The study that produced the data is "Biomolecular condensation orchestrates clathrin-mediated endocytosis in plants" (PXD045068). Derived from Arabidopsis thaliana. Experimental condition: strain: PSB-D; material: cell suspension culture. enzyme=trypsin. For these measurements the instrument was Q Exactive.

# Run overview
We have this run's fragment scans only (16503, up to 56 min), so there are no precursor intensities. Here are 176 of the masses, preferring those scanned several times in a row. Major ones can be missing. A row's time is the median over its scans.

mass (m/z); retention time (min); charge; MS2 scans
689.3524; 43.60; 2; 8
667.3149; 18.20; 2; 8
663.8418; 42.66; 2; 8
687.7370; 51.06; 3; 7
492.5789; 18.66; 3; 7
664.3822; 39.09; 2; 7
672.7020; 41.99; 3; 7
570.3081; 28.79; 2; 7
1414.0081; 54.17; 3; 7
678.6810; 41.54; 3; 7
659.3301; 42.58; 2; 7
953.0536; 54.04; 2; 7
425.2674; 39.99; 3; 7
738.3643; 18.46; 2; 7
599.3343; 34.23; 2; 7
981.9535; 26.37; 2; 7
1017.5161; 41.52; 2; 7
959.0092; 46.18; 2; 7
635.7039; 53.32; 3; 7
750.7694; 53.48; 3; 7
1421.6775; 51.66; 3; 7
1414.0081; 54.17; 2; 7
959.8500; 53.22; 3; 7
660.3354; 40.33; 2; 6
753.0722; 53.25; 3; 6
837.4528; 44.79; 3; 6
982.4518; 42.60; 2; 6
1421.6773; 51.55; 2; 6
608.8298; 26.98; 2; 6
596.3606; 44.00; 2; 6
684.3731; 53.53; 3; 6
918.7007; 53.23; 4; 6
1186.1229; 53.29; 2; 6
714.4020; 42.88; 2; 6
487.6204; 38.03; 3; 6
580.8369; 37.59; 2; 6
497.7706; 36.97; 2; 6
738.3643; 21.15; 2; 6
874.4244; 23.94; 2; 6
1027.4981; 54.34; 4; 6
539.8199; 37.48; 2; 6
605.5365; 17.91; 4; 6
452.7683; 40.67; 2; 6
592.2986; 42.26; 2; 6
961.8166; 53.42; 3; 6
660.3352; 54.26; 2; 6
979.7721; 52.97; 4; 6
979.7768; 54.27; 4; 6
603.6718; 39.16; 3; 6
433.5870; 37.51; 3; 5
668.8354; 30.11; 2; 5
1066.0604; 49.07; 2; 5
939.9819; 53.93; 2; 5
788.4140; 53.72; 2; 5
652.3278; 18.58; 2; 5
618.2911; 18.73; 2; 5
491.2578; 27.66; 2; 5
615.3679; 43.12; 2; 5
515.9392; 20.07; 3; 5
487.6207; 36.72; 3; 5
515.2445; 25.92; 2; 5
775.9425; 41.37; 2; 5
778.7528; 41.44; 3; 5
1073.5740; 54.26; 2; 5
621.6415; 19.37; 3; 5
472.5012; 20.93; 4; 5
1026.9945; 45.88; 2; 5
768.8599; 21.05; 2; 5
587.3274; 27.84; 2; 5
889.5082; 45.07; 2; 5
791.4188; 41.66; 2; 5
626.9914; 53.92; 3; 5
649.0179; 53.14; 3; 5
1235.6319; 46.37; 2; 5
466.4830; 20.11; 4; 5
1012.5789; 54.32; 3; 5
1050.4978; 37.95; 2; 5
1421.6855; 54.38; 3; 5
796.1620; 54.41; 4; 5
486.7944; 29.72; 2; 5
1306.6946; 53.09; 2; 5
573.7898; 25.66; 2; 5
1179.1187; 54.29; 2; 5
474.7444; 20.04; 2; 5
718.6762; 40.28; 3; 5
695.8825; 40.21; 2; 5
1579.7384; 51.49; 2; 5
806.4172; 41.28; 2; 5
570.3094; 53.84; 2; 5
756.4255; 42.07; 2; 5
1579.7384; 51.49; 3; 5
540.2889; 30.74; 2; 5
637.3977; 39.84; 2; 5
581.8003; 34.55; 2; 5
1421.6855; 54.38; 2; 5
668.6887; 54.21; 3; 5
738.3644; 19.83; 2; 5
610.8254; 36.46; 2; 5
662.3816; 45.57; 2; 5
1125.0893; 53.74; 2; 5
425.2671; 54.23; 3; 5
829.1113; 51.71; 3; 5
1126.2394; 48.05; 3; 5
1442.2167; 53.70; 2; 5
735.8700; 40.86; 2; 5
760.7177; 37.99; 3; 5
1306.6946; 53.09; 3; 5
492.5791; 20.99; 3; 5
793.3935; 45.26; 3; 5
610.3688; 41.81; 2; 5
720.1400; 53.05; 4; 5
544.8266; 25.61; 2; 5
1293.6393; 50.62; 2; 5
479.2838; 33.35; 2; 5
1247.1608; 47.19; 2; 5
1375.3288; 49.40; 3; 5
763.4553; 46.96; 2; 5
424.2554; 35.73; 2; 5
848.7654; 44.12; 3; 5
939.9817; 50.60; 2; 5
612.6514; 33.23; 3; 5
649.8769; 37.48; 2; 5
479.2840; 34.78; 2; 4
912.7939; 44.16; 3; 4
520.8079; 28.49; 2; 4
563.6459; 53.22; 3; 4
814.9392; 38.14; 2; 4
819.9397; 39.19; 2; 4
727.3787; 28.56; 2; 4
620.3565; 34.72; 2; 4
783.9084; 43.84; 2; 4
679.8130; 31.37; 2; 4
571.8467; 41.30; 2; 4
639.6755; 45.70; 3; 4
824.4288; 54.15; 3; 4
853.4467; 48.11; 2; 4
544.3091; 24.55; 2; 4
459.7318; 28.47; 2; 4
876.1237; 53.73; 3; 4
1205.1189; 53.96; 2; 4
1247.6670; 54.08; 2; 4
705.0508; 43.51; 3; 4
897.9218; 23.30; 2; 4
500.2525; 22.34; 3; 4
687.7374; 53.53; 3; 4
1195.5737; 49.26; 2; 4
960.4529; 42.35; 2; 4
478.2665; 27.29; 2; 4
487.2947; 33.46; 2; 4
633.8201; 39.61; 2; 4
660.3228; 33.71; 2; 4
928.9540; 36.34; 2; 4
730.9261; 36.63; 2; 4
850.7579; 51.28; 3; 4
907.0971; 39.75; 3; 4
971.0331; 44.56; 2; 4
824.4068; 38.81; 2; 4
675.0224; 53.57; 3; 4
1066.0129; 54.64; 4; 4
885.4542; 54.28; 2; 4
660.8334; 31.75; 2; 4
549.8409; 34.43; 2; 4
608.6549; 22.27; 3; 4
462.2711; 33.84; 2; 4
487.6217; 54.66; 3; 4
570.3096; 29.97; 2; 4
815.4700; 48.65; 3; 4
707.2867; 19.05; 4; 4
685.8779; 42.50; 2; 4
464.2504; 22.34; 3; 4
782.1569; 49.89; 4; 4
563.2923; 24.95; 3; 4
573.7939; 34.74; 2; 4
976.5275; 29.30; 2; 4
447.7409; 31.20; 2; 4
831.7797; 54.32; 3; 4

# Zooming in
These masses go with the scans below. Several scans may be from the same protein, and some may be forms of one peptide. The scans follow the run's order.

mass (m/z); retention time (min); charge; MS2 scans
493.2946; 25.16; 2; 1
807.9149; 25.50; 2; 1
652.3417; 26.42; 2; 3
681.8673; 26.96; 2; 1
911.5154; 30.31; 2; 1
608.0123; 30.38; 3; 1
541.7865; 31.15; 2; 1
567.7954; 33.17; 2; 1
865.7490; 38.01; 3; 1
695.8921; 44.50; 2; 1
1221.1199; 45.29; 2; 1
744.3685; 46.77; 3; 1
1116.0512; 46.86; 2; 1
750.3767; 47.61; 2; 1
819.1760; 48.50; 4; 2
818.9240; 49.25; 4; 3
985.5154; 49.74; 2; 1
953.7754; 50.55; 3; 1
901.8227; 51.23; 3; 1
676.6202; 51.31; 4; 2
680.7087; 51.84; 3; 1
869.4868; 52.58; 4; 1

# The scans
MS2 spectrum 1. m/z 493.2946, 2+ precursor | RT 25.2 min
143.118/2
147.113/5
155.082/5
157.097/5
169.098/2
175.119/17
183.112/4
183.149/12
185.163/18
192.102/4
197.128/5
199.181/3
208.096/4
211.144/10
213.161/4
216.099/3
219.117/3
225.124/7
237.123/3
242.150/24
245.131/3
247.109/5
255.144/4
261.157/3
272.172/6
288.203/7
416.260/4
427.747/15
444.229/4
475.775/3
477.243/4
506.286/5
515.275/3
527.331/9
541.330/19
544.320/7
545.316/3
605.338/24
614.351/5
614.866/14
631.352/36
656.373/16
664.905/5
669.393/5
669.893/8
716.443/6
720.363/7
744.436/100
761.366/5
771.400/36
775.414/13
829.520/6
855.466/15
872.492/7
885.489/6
Ions assigned: y1+ = 175.119; y2+ = 288.203; y3+ = 416.260; y4+ = 544.320; y5+ = 631.352; y6+ = 744.436; y7+ = 872.492; b2+ = 242.150; y7-NH3+ = 855.466; y7-H2O++ = 427.747; b2-NH3+ = 225.124; int(SQ) = 216.099
Proposed peptide: LQLSQQIR
ID confidence: 0.99
Source protein: Retinoblastoma-related protein 1 (RBR1, Q9LKZ3)

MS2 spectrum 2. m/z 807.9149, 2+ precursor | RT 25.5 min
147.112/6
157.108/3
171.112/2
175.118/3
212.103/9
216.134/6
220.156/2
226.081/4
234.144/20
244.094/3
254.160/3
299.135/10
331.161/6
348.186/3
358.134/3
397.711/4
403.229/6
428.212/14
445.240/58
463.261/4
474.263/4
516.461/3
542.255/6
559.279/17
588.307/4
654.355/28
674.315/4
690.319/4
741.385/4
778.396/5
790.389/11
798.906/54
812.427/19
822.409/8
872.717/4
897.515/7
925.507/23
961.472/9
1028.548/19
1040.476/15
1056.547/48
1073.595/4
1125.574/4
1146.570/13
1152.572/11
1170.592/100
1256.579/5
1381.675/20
Ions assigned: y1+ = 147.112; y2+ = 234.144; y3+ = 348.186; y4+ = 445.240; y5+ = 559.279; y6+ = 690.319; y9+ = 961.472; b2+ = 254.160; b6+ = 654.355; b7+ = 741.385; b8+ = 812.427; b9+ = 925.507; b9++ = 463.261; b10+ = 1056.547; b11+ = 1170.592; b13+ = 1381.675; y2-H2O+ = 216.134; y3-NH3+ = 331.161; y4-NH3+ = 428.212; y5-NH3+ = 542.255; b8-H2O++ = 397.711; b11-H2O+ = 1152.572; a9+ = 897.515; a10+ = 1028.548; parent-H2O++ = 798.906; int(NP) = 212.103; int(PNS) = 299.135
Proposed peptide: RPITADSALMNPNSK
ID confidence: 0.99
Source protein: Clathrin heavy chain 2 (CHC2, Q0WLB5)

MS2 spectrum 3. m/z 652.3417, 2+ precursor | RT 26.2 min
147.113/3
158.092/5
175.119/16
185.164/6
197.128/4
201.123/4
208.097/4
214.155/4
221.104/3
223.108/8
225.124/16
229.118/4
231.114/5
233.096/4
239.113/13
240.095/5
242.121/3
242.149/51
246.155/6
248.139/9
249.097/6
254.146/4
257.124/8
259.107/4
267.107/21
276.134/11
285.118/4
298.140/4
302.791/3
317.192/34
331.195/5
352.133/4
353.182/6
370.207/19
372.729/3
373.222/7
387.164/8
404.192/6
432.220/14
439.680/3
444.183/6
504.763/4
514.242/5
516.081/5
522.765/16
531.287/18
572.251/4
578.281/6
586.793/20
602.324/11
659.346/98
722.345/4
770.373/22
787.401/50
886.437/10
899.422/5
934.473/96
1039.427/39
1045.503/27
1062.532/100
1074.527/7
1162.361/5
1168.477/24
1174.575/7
Ions assigned: y1+ = 175.119; y2+ = 246.155; y3+ = 317.192; y4+ = 432.220; y5+ = 531.287; y6+ = 602.324; y7+ = 659.346; y8+ = 787.401; y9+ = 934.473; y10+ = 1062.532; b2+ = 242.149; b3+ = 370.207; y1-NH3+ = 158.092; y8-NH3+ = 770.373; y10-NH3+ = 1045.503; y10-H2O++ = 522.765; y11-H2O++ = 586.793; b2-NH3+ = 225.124; b3-NH3+ = 353.182; a2+ = 214.155; int(QF-CO) = 248.139; int(QQ) = 257.124; int(QF) = 276.134; int(QQF) = 404.192
Proposed peptide: LQQFQGAVDAAR
ID confidence: 0.99
Source protein: Clathrin heavy chain 2 (CHC2, Q0WLB5) (or a close relative)

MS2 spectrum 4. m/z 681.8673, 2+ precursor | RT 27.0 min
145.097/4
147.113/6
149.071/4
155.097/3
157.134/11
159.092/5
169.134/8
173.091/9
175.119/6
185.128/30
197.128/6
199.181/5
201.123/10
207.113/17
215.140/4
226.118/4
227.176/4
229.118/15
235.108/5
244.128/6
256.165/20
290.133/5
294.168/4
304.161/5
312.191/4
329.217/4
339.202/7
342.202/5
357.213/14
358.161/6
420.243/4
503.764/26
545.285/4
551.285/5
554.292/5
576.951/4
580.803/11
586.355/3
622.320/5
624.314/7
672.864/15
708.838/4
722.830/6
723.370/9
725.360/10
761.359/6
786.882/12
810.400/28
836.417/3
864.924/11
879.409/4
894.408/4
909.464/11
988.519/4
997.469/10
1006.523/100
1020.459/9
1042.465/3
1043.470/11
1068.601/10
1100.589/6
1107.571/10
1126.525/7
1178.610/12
Ions assigned: y1+ = 147.113; y4+ = 420.243; y5+ = 551.285; y6+ = 622.320; y7+ = 723.370; y8+ = 810.400; y9+ = 909.464; y10+ = 1006.523; y10++ = 503.764; y11+ = 1107.571; y11++ = 554.292; y12+ = 1178.610; b2+ = 185.128; b3+ = 256.165; b4+ = 357.213; y2-NH3+ = 201.123; y10-H2O+ = 988.519; y11-H2O++ = 545.285; y12-H2O++ = 580.803; b4-H2O+ = 339.202; a2+ = 157.134; a4+ = 329.217; parent-H2O++ = 672.864; int(AT-CO) = 145.097; int(PV-CO) = 169.134; int(AT) = 173.091; int(PV) = 197.128; int(AAT-H2O) = 226.118; int(AAT) = 244.128
Proposed peptide: LAATPVSTAMTTAK
ID confidence: 0.99
Source protein: Retinoblastoma-related protein 1 (RBR1, Q9LKZ3)

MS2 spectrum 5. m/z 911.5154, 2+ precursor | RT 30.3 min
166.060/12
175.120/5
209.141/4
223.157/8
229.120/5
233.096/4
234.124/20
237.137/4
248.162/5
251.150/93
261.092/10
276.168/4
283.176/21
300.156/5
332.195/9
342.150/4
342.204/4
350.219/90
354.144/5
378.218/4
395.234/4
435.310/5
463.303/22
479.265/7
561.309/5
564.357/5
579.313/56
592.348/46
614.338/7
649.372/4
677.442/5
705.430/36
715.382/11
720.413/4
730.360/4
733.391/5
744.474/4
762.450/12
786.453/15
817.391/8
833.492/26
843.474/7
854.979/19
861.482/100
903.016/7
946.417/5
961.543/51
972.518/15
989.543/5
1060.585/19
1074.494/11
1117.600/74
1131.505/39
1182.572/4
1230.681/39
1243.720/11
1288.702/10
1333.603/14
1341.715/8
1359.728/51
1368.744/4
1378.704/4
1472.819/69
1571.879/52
Ions assigned: y2+ = 248.162; y3+ = 395.234; y5+ = 579.313; y8+ = 861.482; y9+ = 989.543; y10+ = 1060.585; y11+ = 1117.600; y12+ = 1230.681; y13+ = 1359.728; y14+ = 1472.819; y15+ = 1571.879; y15++ = 786.453; y16++ = 854.979; b2+ = 251.150; b3+ = 350.219; b4+ = 463.303; b5+ = 592.348; b6+ = 705.430; b7+ = 762.450; b8+ = 833.492; b9+ = 961.543; b12+ = 1243.720; y5-H2O+ = 561.309; y8-H2O+ = 843.474; y9-NH3+ = 972.518; y13-H2O+ = 1341.715; a2+ = 223.157; a4+ = 435.310; parent-NH3++ = 903.016; int(HV-CO) = 209.141; int(HV) = 237.137; int(PGK) = 283.176; int(ELG) = 300.156; int(VIE) = 342.204; int(HVIE) = 479.265
Proposed peptide: LHVIELGAQPGKPSFTK
ID confidence: 0.99
Source protein: Clathrin heavy chain 2 (CHC2, Q0WLB5) (or a close relative)

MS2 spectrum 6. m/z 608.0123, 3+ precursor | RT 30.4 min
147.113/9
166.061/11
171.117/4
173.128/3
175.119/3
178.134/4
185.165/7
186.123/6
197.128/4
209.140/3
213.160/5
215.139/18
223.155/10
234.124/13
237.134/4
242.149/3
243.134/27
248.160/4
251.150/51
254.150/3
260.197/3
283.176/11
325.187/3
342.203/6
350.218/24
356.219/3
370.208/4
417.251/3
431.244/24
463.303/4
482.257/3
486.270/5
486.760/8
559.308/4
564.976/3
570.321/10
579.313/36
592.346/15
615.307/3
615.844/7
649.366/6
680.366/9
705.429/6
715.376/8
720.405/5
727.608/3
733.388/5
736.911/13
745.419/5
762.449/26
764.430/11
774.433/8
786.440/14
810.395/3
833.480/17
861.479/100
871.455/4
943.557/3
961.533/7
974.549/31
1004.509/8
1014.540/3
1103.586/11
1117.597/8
The same neutral mass as scan 5, in a different charge state and at about the same time. Shared peaks include scan 5's b6+, b7+, b8+, y2+, y5+, y8+, y11+ and y15++.
Ions assigned: y1+ = 147.113; y2+ = 248.160; y4+ = 482.257; y5+ = 579.313; y7+ = 764.430; y8+ = 861.479; y8++ = 431.244; y11+ = 1117.597; y11++ = 559.308; y12++ = 615.844; y13++ = 680.366; y14++ = 736.911; y15++ = 786.440; b2+ = 251.150; b3+ = 350.218; b4+ = 463.303; b5+ = 592.346; b6+ = 705.429; b7+ = 762.449; b8+ = 833.480; b8++ = 417.251; y9-H2O++ = 486.270; y9-NH3++ = 486.760; a2+ = 223.155; int(VI-CO) = 185.165; int(GK) = 186.123; int(HV-CO) = 209.140; int(VI) = 213.160; int(HV) = 237.134; int(LGA) = 242.149; int(PGK) = 283.176; int(VIE) = 342.203; int(LGAQ) = 370.208
Proposed peptide: LHVIELGAQPGKPSFTK
ID confidence: 0.99
Source protein: Clathrin heavy chain 2 (CHC2, Q0WLB5) (or a close relative)
Looks chimeric with: IELSGTQVEIK (2+, m/z 608.84): b2+ = 243.134; y2+ = 260.197; b3+ = 356.219; y7+ = 774.433; y9+ = 974.549; y10+ = 1103.586

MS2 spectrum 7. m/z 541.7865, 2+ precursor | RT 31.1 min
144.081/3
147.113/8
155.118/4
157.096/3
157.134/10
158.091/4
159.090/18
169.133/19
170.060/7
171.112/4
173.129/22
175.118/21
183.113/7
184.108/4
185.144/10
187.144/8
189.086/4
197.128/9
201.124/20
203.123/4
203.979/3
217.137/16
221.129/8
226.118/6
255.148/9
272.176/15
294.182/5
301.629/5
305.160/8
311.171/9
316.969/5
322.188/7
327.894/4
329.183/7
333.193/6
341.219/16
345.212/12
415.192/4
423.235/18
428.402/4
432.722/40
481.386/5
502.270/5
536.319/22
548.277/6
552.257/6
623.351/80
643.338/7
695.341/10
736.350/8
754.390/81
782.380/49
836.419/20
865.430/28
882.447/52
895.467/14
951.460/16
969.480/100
Ions assigned: y1+ = 175.118; y2+ = 322.188; y3+ = 423.235; y4+ = 536.319; y5+ = 623.351; y6+ = 754.390; y7+ = 882.447; y8+ = 969.480; b2+ = 201.124; b3+ = 329.183; y1-NH3+ = 158.091; y2-NH3+ = 305.160; y7-NH3+ = 865.430; y7-H2O++ = 432.722; b2-H2O+ = 183.113; b3-H2O+ = 311.171; a2+ = 173.129
Proposed peptide: ISQMSLTFR
ID confidence: 0.99
Source protein: Retinoblastoma-related protein 1 (RBR1, Q9LKZ3)

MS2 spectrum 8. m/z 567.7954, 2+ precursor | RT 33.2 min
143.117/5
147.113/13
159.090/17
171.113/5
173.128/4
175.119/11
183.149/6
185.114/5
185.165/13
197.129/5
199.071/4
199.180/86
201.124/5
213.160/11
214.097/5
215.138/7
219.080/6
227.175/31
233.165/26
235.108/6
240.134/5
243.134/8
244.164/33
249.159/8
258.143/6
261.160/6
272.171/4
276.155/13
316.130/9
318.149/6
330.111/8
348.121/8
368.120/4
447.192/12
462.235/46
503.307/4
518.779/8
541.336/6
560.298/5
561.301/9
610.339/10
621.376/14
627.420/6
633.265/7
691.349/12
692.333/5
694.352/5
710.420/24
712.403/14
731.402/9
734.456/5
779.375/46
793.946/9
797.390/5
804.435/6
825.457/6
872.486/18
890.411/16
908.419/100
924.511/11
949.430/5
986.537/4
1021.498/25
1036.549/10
Ions assigned: y1+ = 147.113; y2+ = 276.155; y3+ = 462.235; y4+ = 561.301; y6+ = 779.375; y7+ = 908.419; y8+ = 1021.498; b2+ = 227.175; y2-H2O+ = 258.143; y7-H2O+ = 890.411; a2+ = 199.180; int(LE-CO) = 215.138; int(SM) = 219.080; int(LE) = 243.134; int(WE) = 316.130; int(SMV) = 318.149; int(ESM-H2O) = 330.111; int(ESM) = 348.121; int(ESMV) = 447.192; immonium W = 159.090
Proposed peptide: LLESMVWEK
ID confidence: 0.99
Source protein: Retinoblastoma-related protein 1 (RBR1, Q9LKZ3)

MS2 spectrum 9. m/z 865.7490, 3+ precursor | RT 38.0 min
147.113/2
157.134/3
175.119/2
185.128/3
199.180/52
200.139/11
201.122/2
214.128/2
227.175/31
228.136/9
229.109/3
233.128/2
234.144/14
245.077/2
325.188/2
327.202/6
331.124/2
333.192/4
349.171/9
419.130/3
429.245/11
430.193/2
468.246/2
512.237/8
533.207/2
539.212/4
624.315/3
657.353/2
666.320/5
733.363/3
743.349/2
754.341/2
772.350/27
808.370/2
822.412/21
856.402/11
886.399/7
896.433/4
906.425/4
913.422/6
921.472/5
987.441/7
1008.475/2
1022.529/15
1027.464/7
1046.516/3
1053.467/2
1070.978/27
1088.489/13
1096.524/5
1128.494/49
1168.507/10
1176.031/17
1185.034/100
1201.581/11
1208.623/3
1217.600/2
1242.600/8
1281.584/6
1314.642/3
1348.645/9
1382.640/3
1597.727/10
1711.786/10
Ions assigned: y1+ = 147.113; y2+ = 234.144; y3+ = 349.171; y4+ = 512.237; y6+ = 772.350; y7+ = 886.399; y8+ = 987.441; y9+ = 1088.489; y10+ = 1201.581; y11+ = 1348.645; y12++ = 743.349; y14+ = 1711.786; y14++ = 856.402; y15++ = 913.422; y17++ = 1027.464; y18++ = 1070.978; y19++ = 1128.494; y20++ = 1185.034; b2+ = 227.175; y6-H2O+ = 754.341; y13-NH3+ = 1597.727; y20-H2O++ = 1176.031; a2+ = 199.180; int(IDSN) = 430.193; int(PYYD) = 539.212; int(PEHFL) = 624.315
Proposed peptide: IIIDSNNNPEHFLTTNPYYDSK
ID confidence: 0.99
Source protein: Clathrin heavy chain 2 (CHC2, Q0WLB5) (or a close relative)

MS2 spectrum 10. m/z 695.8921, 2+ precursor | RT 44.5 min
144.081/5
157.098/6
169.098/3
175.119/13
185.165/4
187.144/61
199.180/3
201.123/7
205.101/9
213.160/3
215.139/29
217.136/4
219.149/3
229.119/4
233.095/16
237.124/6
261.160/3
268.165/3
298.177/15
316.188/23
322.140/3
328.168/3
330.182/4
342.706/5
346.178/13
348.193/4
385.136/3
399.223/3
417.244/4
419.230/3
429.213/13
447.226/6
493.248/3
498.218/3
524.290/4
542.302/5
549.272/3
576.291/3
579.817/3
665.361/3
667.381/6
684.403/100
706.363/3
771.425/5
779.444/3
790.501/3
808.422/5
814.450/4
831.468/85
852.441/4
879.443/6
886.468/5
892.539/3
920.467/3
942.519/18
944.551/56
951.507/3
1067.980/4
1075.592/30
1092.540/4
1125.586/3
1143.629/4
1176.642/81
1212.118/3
Ions assigned: y1+ = 175.119; y3+ = 417.244; y6+ = 684.403; y6++ = 342.706; y7+ = 831.468; y8+ = 944.551; y9+ = 1075.592; y10+ = 1176.642; b2+ = 215.139; b3+ = 316.188; b4+ = 447.226; y6-NH3+ = 667.381; y7-NH3+ = 814.450; y10-H2O++ = 579.817; b3-H2O+ = 298.177; b4-H2O+ = 429.213; b5-H2O+ = 542.302; a2+ = 187.144; a4+ = 419.230; int(PA) = 169.098; int(VL-CO) = 185.165; int(TM-CO) = 205.101; int(VL) = 213.160; int(TM) = 233.095; int(LF) = 261.160; int(PAV) = 268.165; int(ITM-H2O) = 328.168; int(ITM) = 346.178; int(TMLF) = 493.248
Proposed peptide: TITMLFPAVLER
ID confidence: 0.99
Source protein: Retinoblastoma-related protein 1 (RBR1, Q9LKZ3)

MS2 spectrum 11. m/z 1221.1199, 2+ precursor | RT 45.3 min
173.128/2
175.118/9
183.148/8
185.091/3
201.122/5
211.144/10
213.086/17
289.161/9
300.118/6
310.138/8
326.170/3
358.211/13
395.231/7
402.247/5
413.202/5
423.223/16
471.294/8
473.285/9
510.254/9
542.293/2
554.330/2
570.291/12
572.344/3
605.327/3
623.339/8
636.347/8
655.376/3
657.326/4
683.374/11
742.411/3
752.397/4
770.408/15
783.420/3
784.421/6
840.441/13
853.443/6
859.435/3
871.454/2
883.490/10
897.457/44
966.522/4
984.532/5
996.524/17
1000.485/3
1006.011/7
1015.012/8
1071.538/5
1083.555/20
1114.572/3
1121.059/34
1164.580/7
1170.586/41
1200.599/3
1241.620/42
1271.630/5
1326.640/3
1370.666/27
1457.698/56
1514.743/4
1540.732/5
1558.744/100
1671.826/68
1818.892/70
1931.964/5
Ions assigned: y1+ = 175.118; y2+ = 289.161; y3+ = 402.247; y4+ = 473.285; y5+ = 636.347; y6+ = 783.420; y7+ = 840.441; y8+ = 897.457; y9+ = 996.524; y10+ = 1083.555; y11+ = 1170.586; y12+ = 1241.620; y13+ = 1370.666; y14+ = 1457.698; y15+ = 1558.744; y16+ = 1671.826; y17+ = 1818.892; y18+ = 1931.964; y19++ = 1015.012; y21++ = 1121.059; y22++ = 1164.580; b2+ = 201.122; b4+ = 413.202; b5+ = 510.254; b6+ = 623.339; b7+ = 770.408; b8+ = 883.490; b9+ = 984.532; b11+ = 1200.599; b12+ = 1271.630; y15-H2O+ = 1540.732; y19-H2O++ = 1006.011; b6-H2O+ = 605.327; b7-H2O+ = 752.397; b9-H2O+ = 966.522; a2+ = 173.128; a7+ = 742.411; int(PI-CO) = 183.148; int(SP) = 185.091; int(PI) = 211.144; int(PD) = 213.086; int(SPD) = 300.118; int(PDP) = 310.138; int(DPI) = 326.170; int(PIF) = 358.211; int(PDPI) = 423.223; int(PIFL) = 471.294; int(PDPIF) = 570.291; int(PIFLT) = 572.344; int(PDPIFL) = 683.374
Proposed peptide: ISPDPIFLTSEASSVGGFYAINR
ID confidence: 0.99
Source protein: Clathrin heavy chain 2 (CHC2, Q0WLB5) (or a close relative)

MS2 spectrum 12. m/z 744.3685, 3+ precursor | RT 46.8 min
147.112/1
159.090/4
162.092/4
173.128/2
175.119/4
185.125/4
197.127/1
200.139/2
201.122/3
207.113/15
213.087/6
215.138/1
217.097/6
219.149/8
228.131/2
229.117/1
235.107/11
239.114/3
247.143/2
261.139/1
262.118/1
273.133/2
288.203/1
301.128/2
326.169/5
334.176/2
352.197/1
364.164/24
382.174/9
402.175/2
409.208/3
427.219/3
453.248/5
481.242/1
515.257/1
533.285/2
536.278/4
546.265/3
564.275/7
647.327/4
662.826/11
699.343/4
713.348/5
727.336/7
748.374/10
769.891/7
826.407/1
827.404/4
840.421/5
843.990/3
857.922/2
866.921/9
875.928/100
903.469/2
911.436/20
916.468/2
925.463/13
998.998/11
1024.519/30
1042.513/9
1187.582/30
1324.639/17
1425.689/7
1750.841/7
Ions assigned: y1+ = 175.119; y2+ = 288.203; y4+ = 533.285; y5+ = 647.327; y6+ = 748.374; y7+ = 911.436; y8+ = 1024.519; y9+ = 1187.582; y10+ = 1324.639; y10++ = 662.826; y11+ = 1425.689; y11++ = 713.348; y12++ = 769.891; y13++ = 827.404; y14+ = 1750.841; y14++ = 875.928; y15++ = 925.463; y16++ = 998.998; y17++ = 1042.513; b2+ = 235.107; b3+ = 382.174; b4+ = 481.242; y14-H2O++ = 866.921; b2-H2O+ = 217.097; b3-H2O+ = 364.164; a2+ = 207.113; a4+ = 453.248; int(VP) = 197.127; int(DL-CO) = 201.122; int(PD) = 213.087; int(LT) = 215.138; int(FV-CO) = 219.149; int(DL) = 229.117; int(TH) = 239.114; int(FV) = 247.143; int(HY-CO) = 273.133; int(HY) = 301.128; int(PDL) = 326.169; int(SFV) = 334.176; int(LTH) = 352.197; int(THY) = 402.175; int(PDLT) = 427.219; int(LTHY) = 515.257; int(PDLTH) = 564.275; int(PDLTHY) = 727.336
Proposed peptide: FSFVPDLTHYLYTNNMLR
ID confidence: 0.99
Source protein: Clathrin heavy chain 2 (CHC2, Q0WLB5)

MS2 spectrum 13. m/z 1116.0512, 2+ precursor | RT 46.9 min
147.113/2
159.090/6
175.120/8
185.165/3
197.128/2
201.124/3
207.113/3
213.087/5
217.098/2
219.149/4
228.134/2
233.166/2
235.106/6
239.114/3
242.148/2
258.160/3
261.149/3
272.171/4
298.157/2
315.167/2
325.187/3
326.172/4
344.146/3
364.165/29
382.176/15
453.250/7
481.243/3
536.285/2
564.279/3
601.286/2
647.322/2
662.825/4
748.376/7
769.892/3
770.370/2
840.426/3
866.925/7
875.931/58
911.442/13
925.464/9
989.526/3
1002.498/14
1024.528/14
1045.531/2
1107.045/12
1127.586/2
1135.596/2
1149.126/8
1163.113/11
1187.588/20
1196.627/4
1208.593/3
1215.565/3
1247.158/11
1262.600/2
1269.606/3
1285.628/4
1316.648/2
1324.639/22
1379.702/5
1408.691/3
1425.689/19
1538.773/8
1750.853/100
The same neutral mass as scan 12, in a different charge state and at about the same time. The peaks in common include scan 12's y9+, y10+, y10++, y11+, y12++, y14+, y14++ and y15++.
Ions assigned: y1+ = 175.120; y5+ = 647.322; y6+ = 748.376; y7+ = 911.442; y8+ = 1024.528; y9+ = 1187.588; y10+ = 1324.639; y10++ = 662.825; y11+ = 1425.689; y12+ = 1538.773; y12++ = 769.892; y14+ = 1750.853; y14++ = 875.931; y15++ = 925.464; b2+ = 235.106; b3+ = 382.176; b4+ = 481.243; y14-H2O++ = 866.925; b2-H2O+ = 217.098; b3-H2O+ = 364.165; a2+ = 207.113; a4+ = 453.250; parent-H2O++ = 1107.045; int(VP) = 197.128; int(PD) = 213.087; int(TH) = 239.114; int(PDL) = 326.172; int(PDLTH) = 564.279
Proposed peptide: FSFVPDLTHYLYTNNMLR
ID confidence: 0.99
Source protein: Clathrin heavy chain 2 (CHC2, Q0WLB5)

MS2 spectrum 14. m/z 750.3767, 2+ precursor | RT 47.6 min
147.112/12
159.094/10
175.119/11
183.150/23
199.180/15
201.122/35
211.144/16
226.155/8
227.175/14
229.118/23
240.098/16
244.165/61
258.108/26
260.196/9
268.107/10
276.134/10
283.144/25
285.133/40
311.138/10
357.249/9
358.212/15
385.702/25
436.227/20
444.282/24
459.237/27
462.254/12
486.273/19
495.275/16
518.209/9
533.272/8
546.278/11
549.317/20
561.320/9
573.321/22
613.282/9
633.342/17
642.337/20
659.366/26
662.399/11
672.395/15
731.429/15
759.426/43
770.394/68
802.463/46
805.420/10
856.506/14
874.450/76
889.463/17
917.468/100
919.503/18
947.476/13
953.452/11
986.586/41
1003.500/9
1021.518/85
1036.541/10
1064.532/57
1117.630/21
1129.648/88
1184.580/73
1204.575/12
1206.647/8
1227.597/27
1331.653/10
Ions assigned: y1+ = 147.112; y10+ = 1184.580
Proposed peptide: SDLDKNINHQTSK
ID confidence: 0.15
Also possible: NTTDTHKQQNRR isolated at M+1 - 0.10
Source protein: Uncharacterized protein (AN1_LOCUS14463, A0A654FI37), if the peptide is right

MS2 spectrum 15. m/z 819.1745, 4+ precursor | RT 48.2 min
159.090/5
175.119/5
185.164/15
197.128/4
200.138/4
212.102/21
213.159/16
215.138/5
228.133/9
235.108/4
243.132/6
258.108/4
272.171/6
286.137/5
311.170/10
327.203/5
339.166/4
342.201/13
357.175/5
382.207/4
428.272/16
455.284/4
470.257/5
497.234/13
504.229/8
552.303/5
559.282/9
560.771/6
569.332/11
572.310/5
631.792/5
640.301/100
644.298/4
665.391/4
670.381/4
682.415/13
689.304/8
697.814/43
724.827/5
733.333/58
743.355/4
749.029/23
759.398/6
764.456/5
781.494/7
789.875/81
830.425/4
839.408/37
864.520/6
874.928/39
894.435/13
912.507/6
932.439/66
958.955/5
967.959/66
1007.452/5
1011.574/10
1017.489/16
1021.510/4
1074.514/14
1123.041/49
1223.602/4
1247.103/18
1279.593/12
Ions assigned: y1+ = 175.119; y2+ = 272.171; y3+ = 428.272; y10+ = 1279.593; y10++ = 640.301; y11++ = 697.814; y12++ = 733.333; y13++ = 789.875; y14++ = 839.408; y15++ = 874.928; y16++ = 932.439; y17++ = 967.959; y18++ = 1017.489; y19++ = 1074.514; y20++ = 1123.041; y20+++ = 749.029; y22++ = 1247.103; b2+ = 213.159; b3+ = 342.201; b4+ = 455.284; b5+ = 569.332; b6+ = 682.415; y10-NH3++ = 631.792; y11-NH3++ = 689.304; y12-NH3++ = 724.827; y17-H2O++ = 958.955; b5-NH3+ = 552.303; b6-NH3+ = 665.391; b7-NH3+ = 764.456; b8-H2O+ = 864.520; b9-H2O+ = 1011.574; a2+ = 185.164; int(IN-CO) = 200.138; int(PN) = 212.102; int(LE-CO) = 215.138; int(IN) = 228.133; int(LE) = 243.132; int(ADA) = 258.108; int(VAD) = 286.137; int(PNV) = 311.170; int(NLV) = 327.203; int(EIN-H2O) = 339.166; int(EIN) = 357.175; int(PNVA) = 382.207; int(LEIN) = 470.257; int(PNVAD) = 497.234
Proposed peptide: VLEINLVTFPNVADAVLAN(+0.98)GMFTHYDRPR
ID confidence: 0.99
Source protein: Clathrin heavy chain 2 (CHC2, Q0WLB5)

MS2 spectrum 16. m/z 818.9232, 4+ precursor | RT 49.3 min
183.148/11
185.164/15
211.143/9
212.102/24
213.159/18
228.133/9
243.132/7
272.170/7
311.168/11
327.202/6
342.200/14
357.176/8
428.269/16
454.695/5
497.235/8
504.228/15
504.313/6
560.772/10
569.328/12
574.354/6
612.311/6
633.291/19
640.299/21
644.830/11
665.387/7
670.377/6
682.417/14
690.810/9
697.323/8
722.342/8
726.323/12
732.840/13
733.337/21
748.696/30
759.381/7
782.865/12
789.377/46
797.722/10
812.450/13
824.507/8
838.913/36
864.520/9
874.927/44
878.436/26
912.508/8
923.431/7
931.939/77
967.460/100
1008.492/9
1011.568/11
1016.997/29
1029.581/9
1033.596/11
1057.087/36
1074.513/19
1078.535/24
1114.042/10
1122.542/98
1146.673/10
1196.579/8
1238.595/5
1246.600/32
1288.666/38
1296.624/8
Against scan 15, this peptide measures about 1.01 Da lighter. Shared peaks include scan 15's b2+, b3+, b5+, b6+, y2+, y3+ and y10++. Moved by the same mass, divided by the ion's charge: that scan's y11++ to 697.323, y12++ to 732.840, y13++ to 789.377, y14++ to 838.913, y16++ to 931.939.
Ions assigned: y2+ = 272.170; y3+ = 428.269; y10++ = 640.299; y11++ = 697.323; y12++ = 732.840; y13++ = 789.377; y14++ = 838.913; y16++ = 931.939; y17++ = 967.460; y18++ = 1016.997; y20++ = 1122.542; y20+++ = 748.696; y21+++ = 797.722; y22++ = 1246.600; b2+ = 213.159; b3+ = 342.200; b5+ = 569.328; b6+ = 682.417; b9+ = 1029.581; y8-NH3+ = 1074.513; y16-NH3++ = 923.431; y18-NH3++ = 1008.492; y20-NH3++ = 1114.042; b6-NH3+ = 665.387; b8-H2O+ = 864.520; b9-H2O+ = 1011.568; a2+ = 185.164; int(PN) = 212.102; int(IN) = 228.133; int(LE) = 243.132; int(PNV) = 311.168; int(NLV) = 327.202; int(EIN) = 357.176; int(PNVAD) = 497.235; y12++ M+1 = 733.337
Proposed peptide: VLEINLVTFPNVADAVLANGMFTHYDRPR
ID confidence: 0.99
Source protein: Clathrin heavy chain 2 (CHC2, Q0WLB5)

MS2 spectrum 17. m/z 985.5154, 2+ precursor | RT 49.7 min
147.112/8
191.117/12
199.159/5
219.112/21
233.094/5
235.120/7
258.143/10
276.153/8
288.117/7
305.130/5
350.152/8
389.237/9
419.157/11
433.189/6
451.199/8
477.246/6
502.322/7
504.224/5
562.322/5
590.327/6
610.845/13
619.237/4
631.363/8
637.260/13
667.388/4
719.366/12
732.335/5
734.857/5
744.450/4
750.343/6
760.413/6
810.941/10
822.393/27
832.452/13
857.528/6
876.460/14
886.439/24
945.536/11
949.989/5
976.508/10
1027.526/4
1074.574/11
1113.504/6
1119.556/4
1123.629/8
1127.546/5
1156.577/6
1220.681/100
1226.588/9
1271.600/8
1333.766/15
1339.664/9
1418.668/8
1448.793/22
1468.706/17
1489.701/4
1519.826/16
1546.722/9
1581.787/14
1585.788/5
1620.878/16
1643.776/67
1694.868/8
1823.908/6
Ions assigned: y1+ = 147.112; y2+ = 276.153; y3+ = 389.237; y4+ = 502.322; y5+ = 631.363; y6+ = 744.450; y7+ = 857.528; y9+ = 1123.629; y9++ = 562.322; y10+ = 1220.681; y10++ = 610.845; y11+ = 1333.766; y11++ = 667.388; y12+ = 1448.793; y13+ = 1519.826; y13++ = 760.413; y14+ = 1620.878; y14++ = 810.941; y15++ = 876.460; y16++ = 949.989; b2+ = 219.112; b3+ = 350.152; b4+ = 451.199; b6+ = 637.260; b7+ = 750.343; b10+ = 1113.504; b11+ = 1226.588; b12+ = 1339.664; b13+ = 1468.706; b13++ = 734.857; b14+ = 1581.787; b15+ = 1694.868; b16+ = 1823.908; y2-H2O+ = 258.143; b4-H2O+ = 433.189; b5-H2O+ = 504.224; b7-H2O+ = 732.335; a2+ = 191.117; parent-H2O++ = 976.508; int(MT) = 233.094; int(TAD) = 288.117; int(MTAD) = 419.157; int(LPHE) = 477.246; int(PHELI) = 590.327; int(PHELIE) = 719.366
Proposed peptide: AFMTADLPHELIELLEK
ID confidence: 0.99
Source protein: Clathrin heavy chain 2 (CHC2, Q0WLB5) (or a close relative)

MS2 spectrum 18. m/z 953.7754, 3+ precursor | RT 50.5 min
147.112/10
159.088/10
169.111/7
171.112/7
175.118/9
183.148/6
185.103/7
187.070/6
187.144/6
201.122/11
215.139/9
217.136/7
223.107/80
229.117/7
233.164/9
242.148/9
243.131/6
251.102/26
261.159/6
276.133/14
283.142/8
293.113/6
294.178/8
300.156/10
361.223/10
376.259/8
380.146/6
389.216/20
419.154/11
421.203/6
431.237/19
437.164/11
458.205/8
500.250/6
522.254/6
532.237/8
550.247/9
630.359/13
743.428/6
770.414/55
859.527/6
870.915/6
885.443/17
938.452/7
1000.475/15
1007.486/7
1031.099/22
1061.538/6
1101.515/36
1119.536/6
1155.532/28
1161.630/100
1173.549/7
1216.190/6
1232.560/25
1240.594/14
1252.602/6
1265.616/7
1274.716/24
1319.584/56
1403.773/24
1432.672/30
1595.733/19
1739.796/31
Ions assigned: y1+ = 147.112; y2+ = 294.178; y3+ = 431.237; y6+ = 770.414; y7+ = 885.443; y9+ = 1101.515; y10+ = 1232.560; y11+ = 1319.584; y12+ = 1432.672; y13+ = 1595.733; y15+ = 1739.796; y17++ = 1000.475; y19++ = 1155.532; y21++ = 1240.594; b2+ = 251.102; b3+ = 380.146; b4+ = 437.164; b5+ = 550.247; b4-H2O+ = 419.154; b5-H2O+ = 532.237; a2+ = 223.107; a5+ = 522.254; int(GL) = 171.112; int(EG) = 187.070; int(LS) = 201.122; int(EI-CO) = 215.139; int(FL-CO) = 233.164; int(EI) = 243.131; int(FL) = 261.159; int(YE) = 293.113; int(EGL) = 300.156; int(LGSY) = 421.203; int(YFF) = 458.205
Proposed peptide: SYEGLYFFLGSYLSMSEDPEIHFK
ID confidence: 0.99
Source protein: Clathrin heavy chain 2 (CHC2, Q0WLB5) (or a close relative)

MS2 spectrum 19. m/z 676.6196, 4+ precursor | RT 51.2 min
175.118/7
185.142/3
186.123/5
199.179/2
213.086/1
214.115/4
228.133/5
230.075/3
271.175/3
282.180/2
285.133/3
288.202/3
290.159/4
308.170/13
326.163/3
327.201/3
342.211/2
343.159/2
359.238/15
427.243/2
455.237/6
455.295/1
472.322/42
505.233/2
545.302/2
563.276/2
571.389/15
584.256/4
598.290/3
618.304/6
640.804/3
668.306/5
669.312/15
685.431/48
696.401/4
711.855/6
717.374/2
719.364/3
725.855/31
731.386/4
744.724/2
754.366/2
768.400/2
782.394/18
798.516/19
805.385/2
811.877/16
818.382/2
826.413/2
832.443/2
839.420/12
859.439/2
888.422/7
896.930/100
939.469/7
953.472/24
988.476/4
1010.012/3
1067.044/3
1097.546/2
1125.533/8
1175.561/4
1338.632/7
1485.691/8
Ions assigned: y1+ = 175.118; y2+ = 288.202; y3+ = 359.238; y4+ = 472.322; y5+ = 571.389; y6+ = 685.431; y7+ = 798.516; b3+ = 308.170; b4+ = 455.237; b5+ = 618.304; b6+ = 731.386; b7+ = 859.439; b8+ = 988.476; b9+ = 1125.533; b9++ = 563.276; b11++ = 669.312; b12++ = 725.855; b13++ = 782.394; b14++ = 839.420; b15++ = 896.930; b15+++ = 598.290; b16++ = 953.472; b17++ = 1010.012; b18++ = 1067.044; y2-NH3+ = 271.175; y3-NH3+ = 342.211; y4-NH3+ = 455.295; b3-H2O+ = 290.159; b15-NH3++ = 888.422; a4+ = 427.243; a9+ = 1097.546; int(PD) = 213.086; int(IN) = 228.133; int(ND) = 230.075; int(HF) = 285.133; int(LNV) = 327.201; int(IND) = 343.159
Proposed peptide: AVHFYLQEHPDIINDLLNVLALR
ID confidence: 0.99
Source protein: Clathrin heavy chain 2 (CHC2, Q0WLB5) (or a close relative)

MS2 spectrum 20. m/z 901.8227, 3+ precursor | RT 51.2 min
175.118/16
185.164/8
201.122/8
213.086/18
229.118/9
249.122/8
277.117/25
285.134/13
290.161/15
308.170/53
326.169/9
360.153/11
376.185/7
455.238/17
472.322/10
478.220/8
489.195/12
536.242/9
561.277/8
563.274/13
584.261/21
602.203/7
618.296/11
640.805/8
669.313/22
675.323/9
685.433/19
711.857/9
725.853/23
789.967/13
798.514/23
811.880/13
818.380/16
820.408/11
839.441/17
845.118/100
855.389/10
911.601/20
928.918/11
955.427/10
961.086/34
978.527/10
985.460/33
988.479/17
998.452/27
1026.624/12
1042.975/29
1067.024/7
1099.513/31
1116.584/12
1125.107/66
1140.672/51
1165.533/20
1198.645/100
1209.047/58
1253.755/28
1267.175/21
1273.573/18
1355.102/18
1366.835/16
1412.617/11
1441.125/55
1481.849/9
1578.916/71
The same neutral mass as scan 19, at another charge and at about the same time. The peaks in common include scan 19's b9++, b11++, b12++, b18++, y1+, y4+, y6+ and y7+.
Ions assigned: y1+ = 175.118; y4+ = 472.322; y6+ = 685.433; y7+ = 798.514; y8+ = 911.601; y9+ = 1026.624; y10+ = 1140.672; y11+ = 1253.755; y12+ = 1366.835; y13+ = 1481.849; y14+ = 1578.916; y14++ = 789.967; y19++ = 1125.107; y20++ = 1198.645; y21++ = 1267.175; y21+++ = 845.118; b3+ = 308.170; b4+ = 455.238; b5+ = 618.296; b8+ = 988.479; b9++ = 563.274; b11++ = 669.313; b12++ = 725.853; b18++ = 1067.024; b19++ = 1116.584; y17-NH3++ = 978.527; b3-H2O+ = 290.161; int(DI-CO) = 201.122; int(PD) = 213.086; int(DI) = 229.118; int(HF) = 285.134; int(PDI) = 326.169; int(HFYL) = 561.277
Proposed peptide: AVHFYLQEHPDIINDLLNVLALR
ID confidence: 0.99
Source protein: Clathrin heavy chain 2 (CHC2, Q0WLB5) (or a close relative)

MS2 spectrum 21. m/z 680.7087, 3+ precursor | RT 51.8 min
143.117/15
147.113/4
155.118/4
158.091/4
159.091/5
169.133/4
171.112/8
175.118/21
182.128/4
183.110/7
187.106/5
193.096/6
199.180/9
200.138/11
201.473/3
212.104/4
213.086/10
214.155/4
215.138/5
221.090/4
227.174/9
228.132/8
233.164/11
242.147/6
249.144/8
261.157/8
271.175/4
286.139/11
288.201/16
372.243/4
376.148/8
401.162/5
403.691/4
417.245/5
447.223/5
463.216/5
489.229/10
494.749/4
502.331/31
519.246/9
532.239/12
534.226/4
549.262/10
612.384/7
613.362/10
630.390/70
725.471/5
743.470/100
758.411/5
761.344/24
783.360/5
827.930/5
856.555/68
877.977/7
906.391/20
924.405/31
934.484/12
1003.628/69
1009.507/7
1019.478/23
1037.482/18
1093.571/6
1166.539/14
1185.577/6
Ions assigned: y1+ = 175.118; y2+ = 288.201; y4+ = 502.331; y5+ = 630.390; y6+ = 743.470; y6++ = 372.243; y7+ = 856.555; y8+ = 1003.628; b2+ = 228.132; b5+ = 549.262; b7+ = 761.344; b8+ = 924.405; b9+ = 1037.482; y1-NH3+ = 158.091; y2-NH3+ = 271.175; y5-H2O+ = 612.384; y5-NH3+ = 613.362; b5-NH3+ = 532.239; b8-H2O+ = 906.391; b9-H2O+ = 1019.478; b10-H2O+ = 1166.539; a2+ = 200.138; int(GY-CO) = 193.096; int(LL-CO) = 199.180; int(PD) = 213.086; int(LQ-CO) = 214.155; int(TI) = 215.138; int(GY) = 221.090; int(LL) = 227.174; int(LF-CO) = 233.164; int(LQ) = 242.147; int(LF) = 261.157; int(PDY) = 376.148; int(PDYL) = 489.229
Proposed peptide: QVGYTPDYLFLLQTILR
ID confidence: 0.99
Source protein: Clathrin heavy chain 2 (CHC2, Q0WLB5)

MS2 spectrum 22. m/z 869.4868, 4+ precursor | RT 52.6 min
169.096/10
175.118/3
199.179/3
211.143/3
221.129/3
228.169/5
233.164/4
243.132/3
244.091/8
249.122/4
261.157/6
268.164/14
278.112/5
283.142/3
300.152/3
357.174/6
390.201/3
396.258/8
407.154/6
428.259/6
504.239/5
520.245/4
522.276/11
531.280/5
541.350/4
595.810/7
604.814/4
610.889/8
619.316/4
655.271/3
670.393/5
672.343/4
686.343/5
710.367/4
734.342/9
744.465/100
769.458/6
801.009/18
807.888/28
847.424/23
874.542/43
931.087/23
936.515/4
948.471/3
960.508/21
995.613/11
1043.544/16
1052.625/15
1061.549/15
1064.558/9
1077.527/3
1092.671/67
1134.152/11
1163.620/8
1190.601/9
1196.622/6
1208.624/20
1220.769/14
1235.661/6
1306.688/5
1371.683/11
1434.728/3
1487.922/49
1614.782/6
Ions assigned: y1+ = 175.118; y4+ = 428.259; y5+ = 541.350; y6+ = 670.393; y7+ = 769.458; y9+ = 995.613; y10+ = 1092.671; y11+ = 1220.769; y11++ = 610.889; y14+ = 1487.922; y14++ = 744.465; y15++ = 801.009; y16++ = 874.542; y17++ = 931.087; y19++ = 1052.625; y20++ = 1134.152; b3+ = 268.164; b5+ = 520.245; b6+ = 619.316; b7+ = 734.342; b8+ = 847.424; b9+ = 960.508; b10+ = 1061.549; b10++ = 531.280; b11+ = 1208.624; b11++ = 604.814; b12+ = 1371.683; b12++ = 686.343; b14+ = 1614.782; b14++ = 807.888; b10-H2O+ = 1043.544; b10-H2O++ = 522.276; b11-H2O+ = 1190.601; b11-H2O++ = 595.810; int(PA) = 169.096; int(IP) = 211.143; int(TF-CO) = 221.129; int(VK) = 228.169; int(IF-CO) = 233.164; int(EI) = 243.132; int(NE) = 244.091; int(TF) = 249.122; int(IF) = 261.157; int(YN) = 278.112; int(ELG) = 300.152; int(NEI) = 357.174; int(EIF) = 390.201; int(PAVK) = 396.258; int(YNE) = 407.154; int(NEIF) = 504.239
Proposed peptide: IGPDHVDIITFYNEIFIPAVKPLLVELGPVR
ID confidence: 0.99
Source protein: Retinoblastoma-related protein 1 (RBR1, Q9LKZ3)

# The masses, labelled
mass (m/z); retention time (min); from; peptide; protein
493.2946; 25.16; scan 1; LQLSQQIR; RBR1
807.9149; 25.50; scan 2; RPITADSALMNPNSK; CHC2
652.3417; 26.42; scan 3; LQQFQGAVDAAR; CHC2 (or a close relative)
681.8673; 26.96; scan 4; LAATPVSTAMTTAK; RBR1
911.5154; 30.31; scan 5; LHVIELGAQPGKPSFTK; CHC2 (or a close relative)
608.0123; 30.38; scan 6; LHVIELGAQPGKPSFTK; CHC2 (or a close relative)
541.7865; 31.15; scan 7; ISQMSLTFR; RBR1
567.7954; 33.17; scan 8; LLESMVWEK; RBR1
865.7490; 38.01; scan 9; IIIDSNNNPEHFLTTNPYYDSK; CHC2 (or a close relative)
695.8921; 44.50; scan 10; TITMLFPAVLER; RBR1
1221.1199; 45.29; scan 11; ISPDPIFLTSEASSVGGFYAINR; CHC2 (or a close relative)
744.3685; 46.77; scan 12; FSFVPDLTHYLYTNNMLR; CHC2
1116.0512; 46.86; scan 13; FSFVPDLTHYLYTNNMLR; CHC2
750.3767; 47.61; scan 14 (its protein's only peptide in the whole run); SDLDKNINHQTSK (only a guess); Uncharacterized protein (A0A654FI37), if the peptide is right (rests on one peptide)
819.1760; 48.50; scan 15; VLEINLVTFPNVADAVLAN(+0.98)GMFTHYDRPR; CHC2
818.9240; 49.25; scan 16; VLEINLVTFPNVADAVLANGMFTHYDRPR; CHC2
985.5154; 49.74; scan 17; AFMTADLPHELIELLEK; CHC2 (or a close relative)
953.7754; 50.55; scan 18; SYEGLYFFLGSYLSMSEDPEIHFK; CHC2 (or a close relative)
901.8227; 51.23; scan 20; AVHFYLQEHPDIINDLLNVLALR; CHC2 (or a close relative)
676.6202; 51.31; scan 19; AVHFYLQEHPDIINDLLNVLALR; CHC2 (or a close relative)
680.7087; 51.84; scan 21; QVGYTPDYLFLLQTILR; CHC2
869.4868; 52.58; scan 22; IGPDHVDIITFYNEIFIPAVKPLLVELGPVR; RBR1

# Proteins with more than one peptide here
- Scans 1, 4, 7, 8, 10 and 22: 6 peptides of Retinoblastoma-related protein 1 (RBR1, Q9LKZ3). These scans cover residues 403-416, 543-554, 591-599, 752-759, 796-804 and 837-867 of its 1013 residues.
- Scans 2, 3, 5, 6, 9, 11, 12, 13, 15, 16, 17, 18, 19, 20 and 21: 11 peptides of Clathrin heavy chain 2 (CHC2, Q0WLB5). These scans cover residues 64-78, 242-258, 311-333, 520-536, 598-626, 721-744, 795-812, 896-917, 1008-1024, 1248-1259 and 1421-1443 of its 1703 residues. 7 of the peptides could also come from a close relative.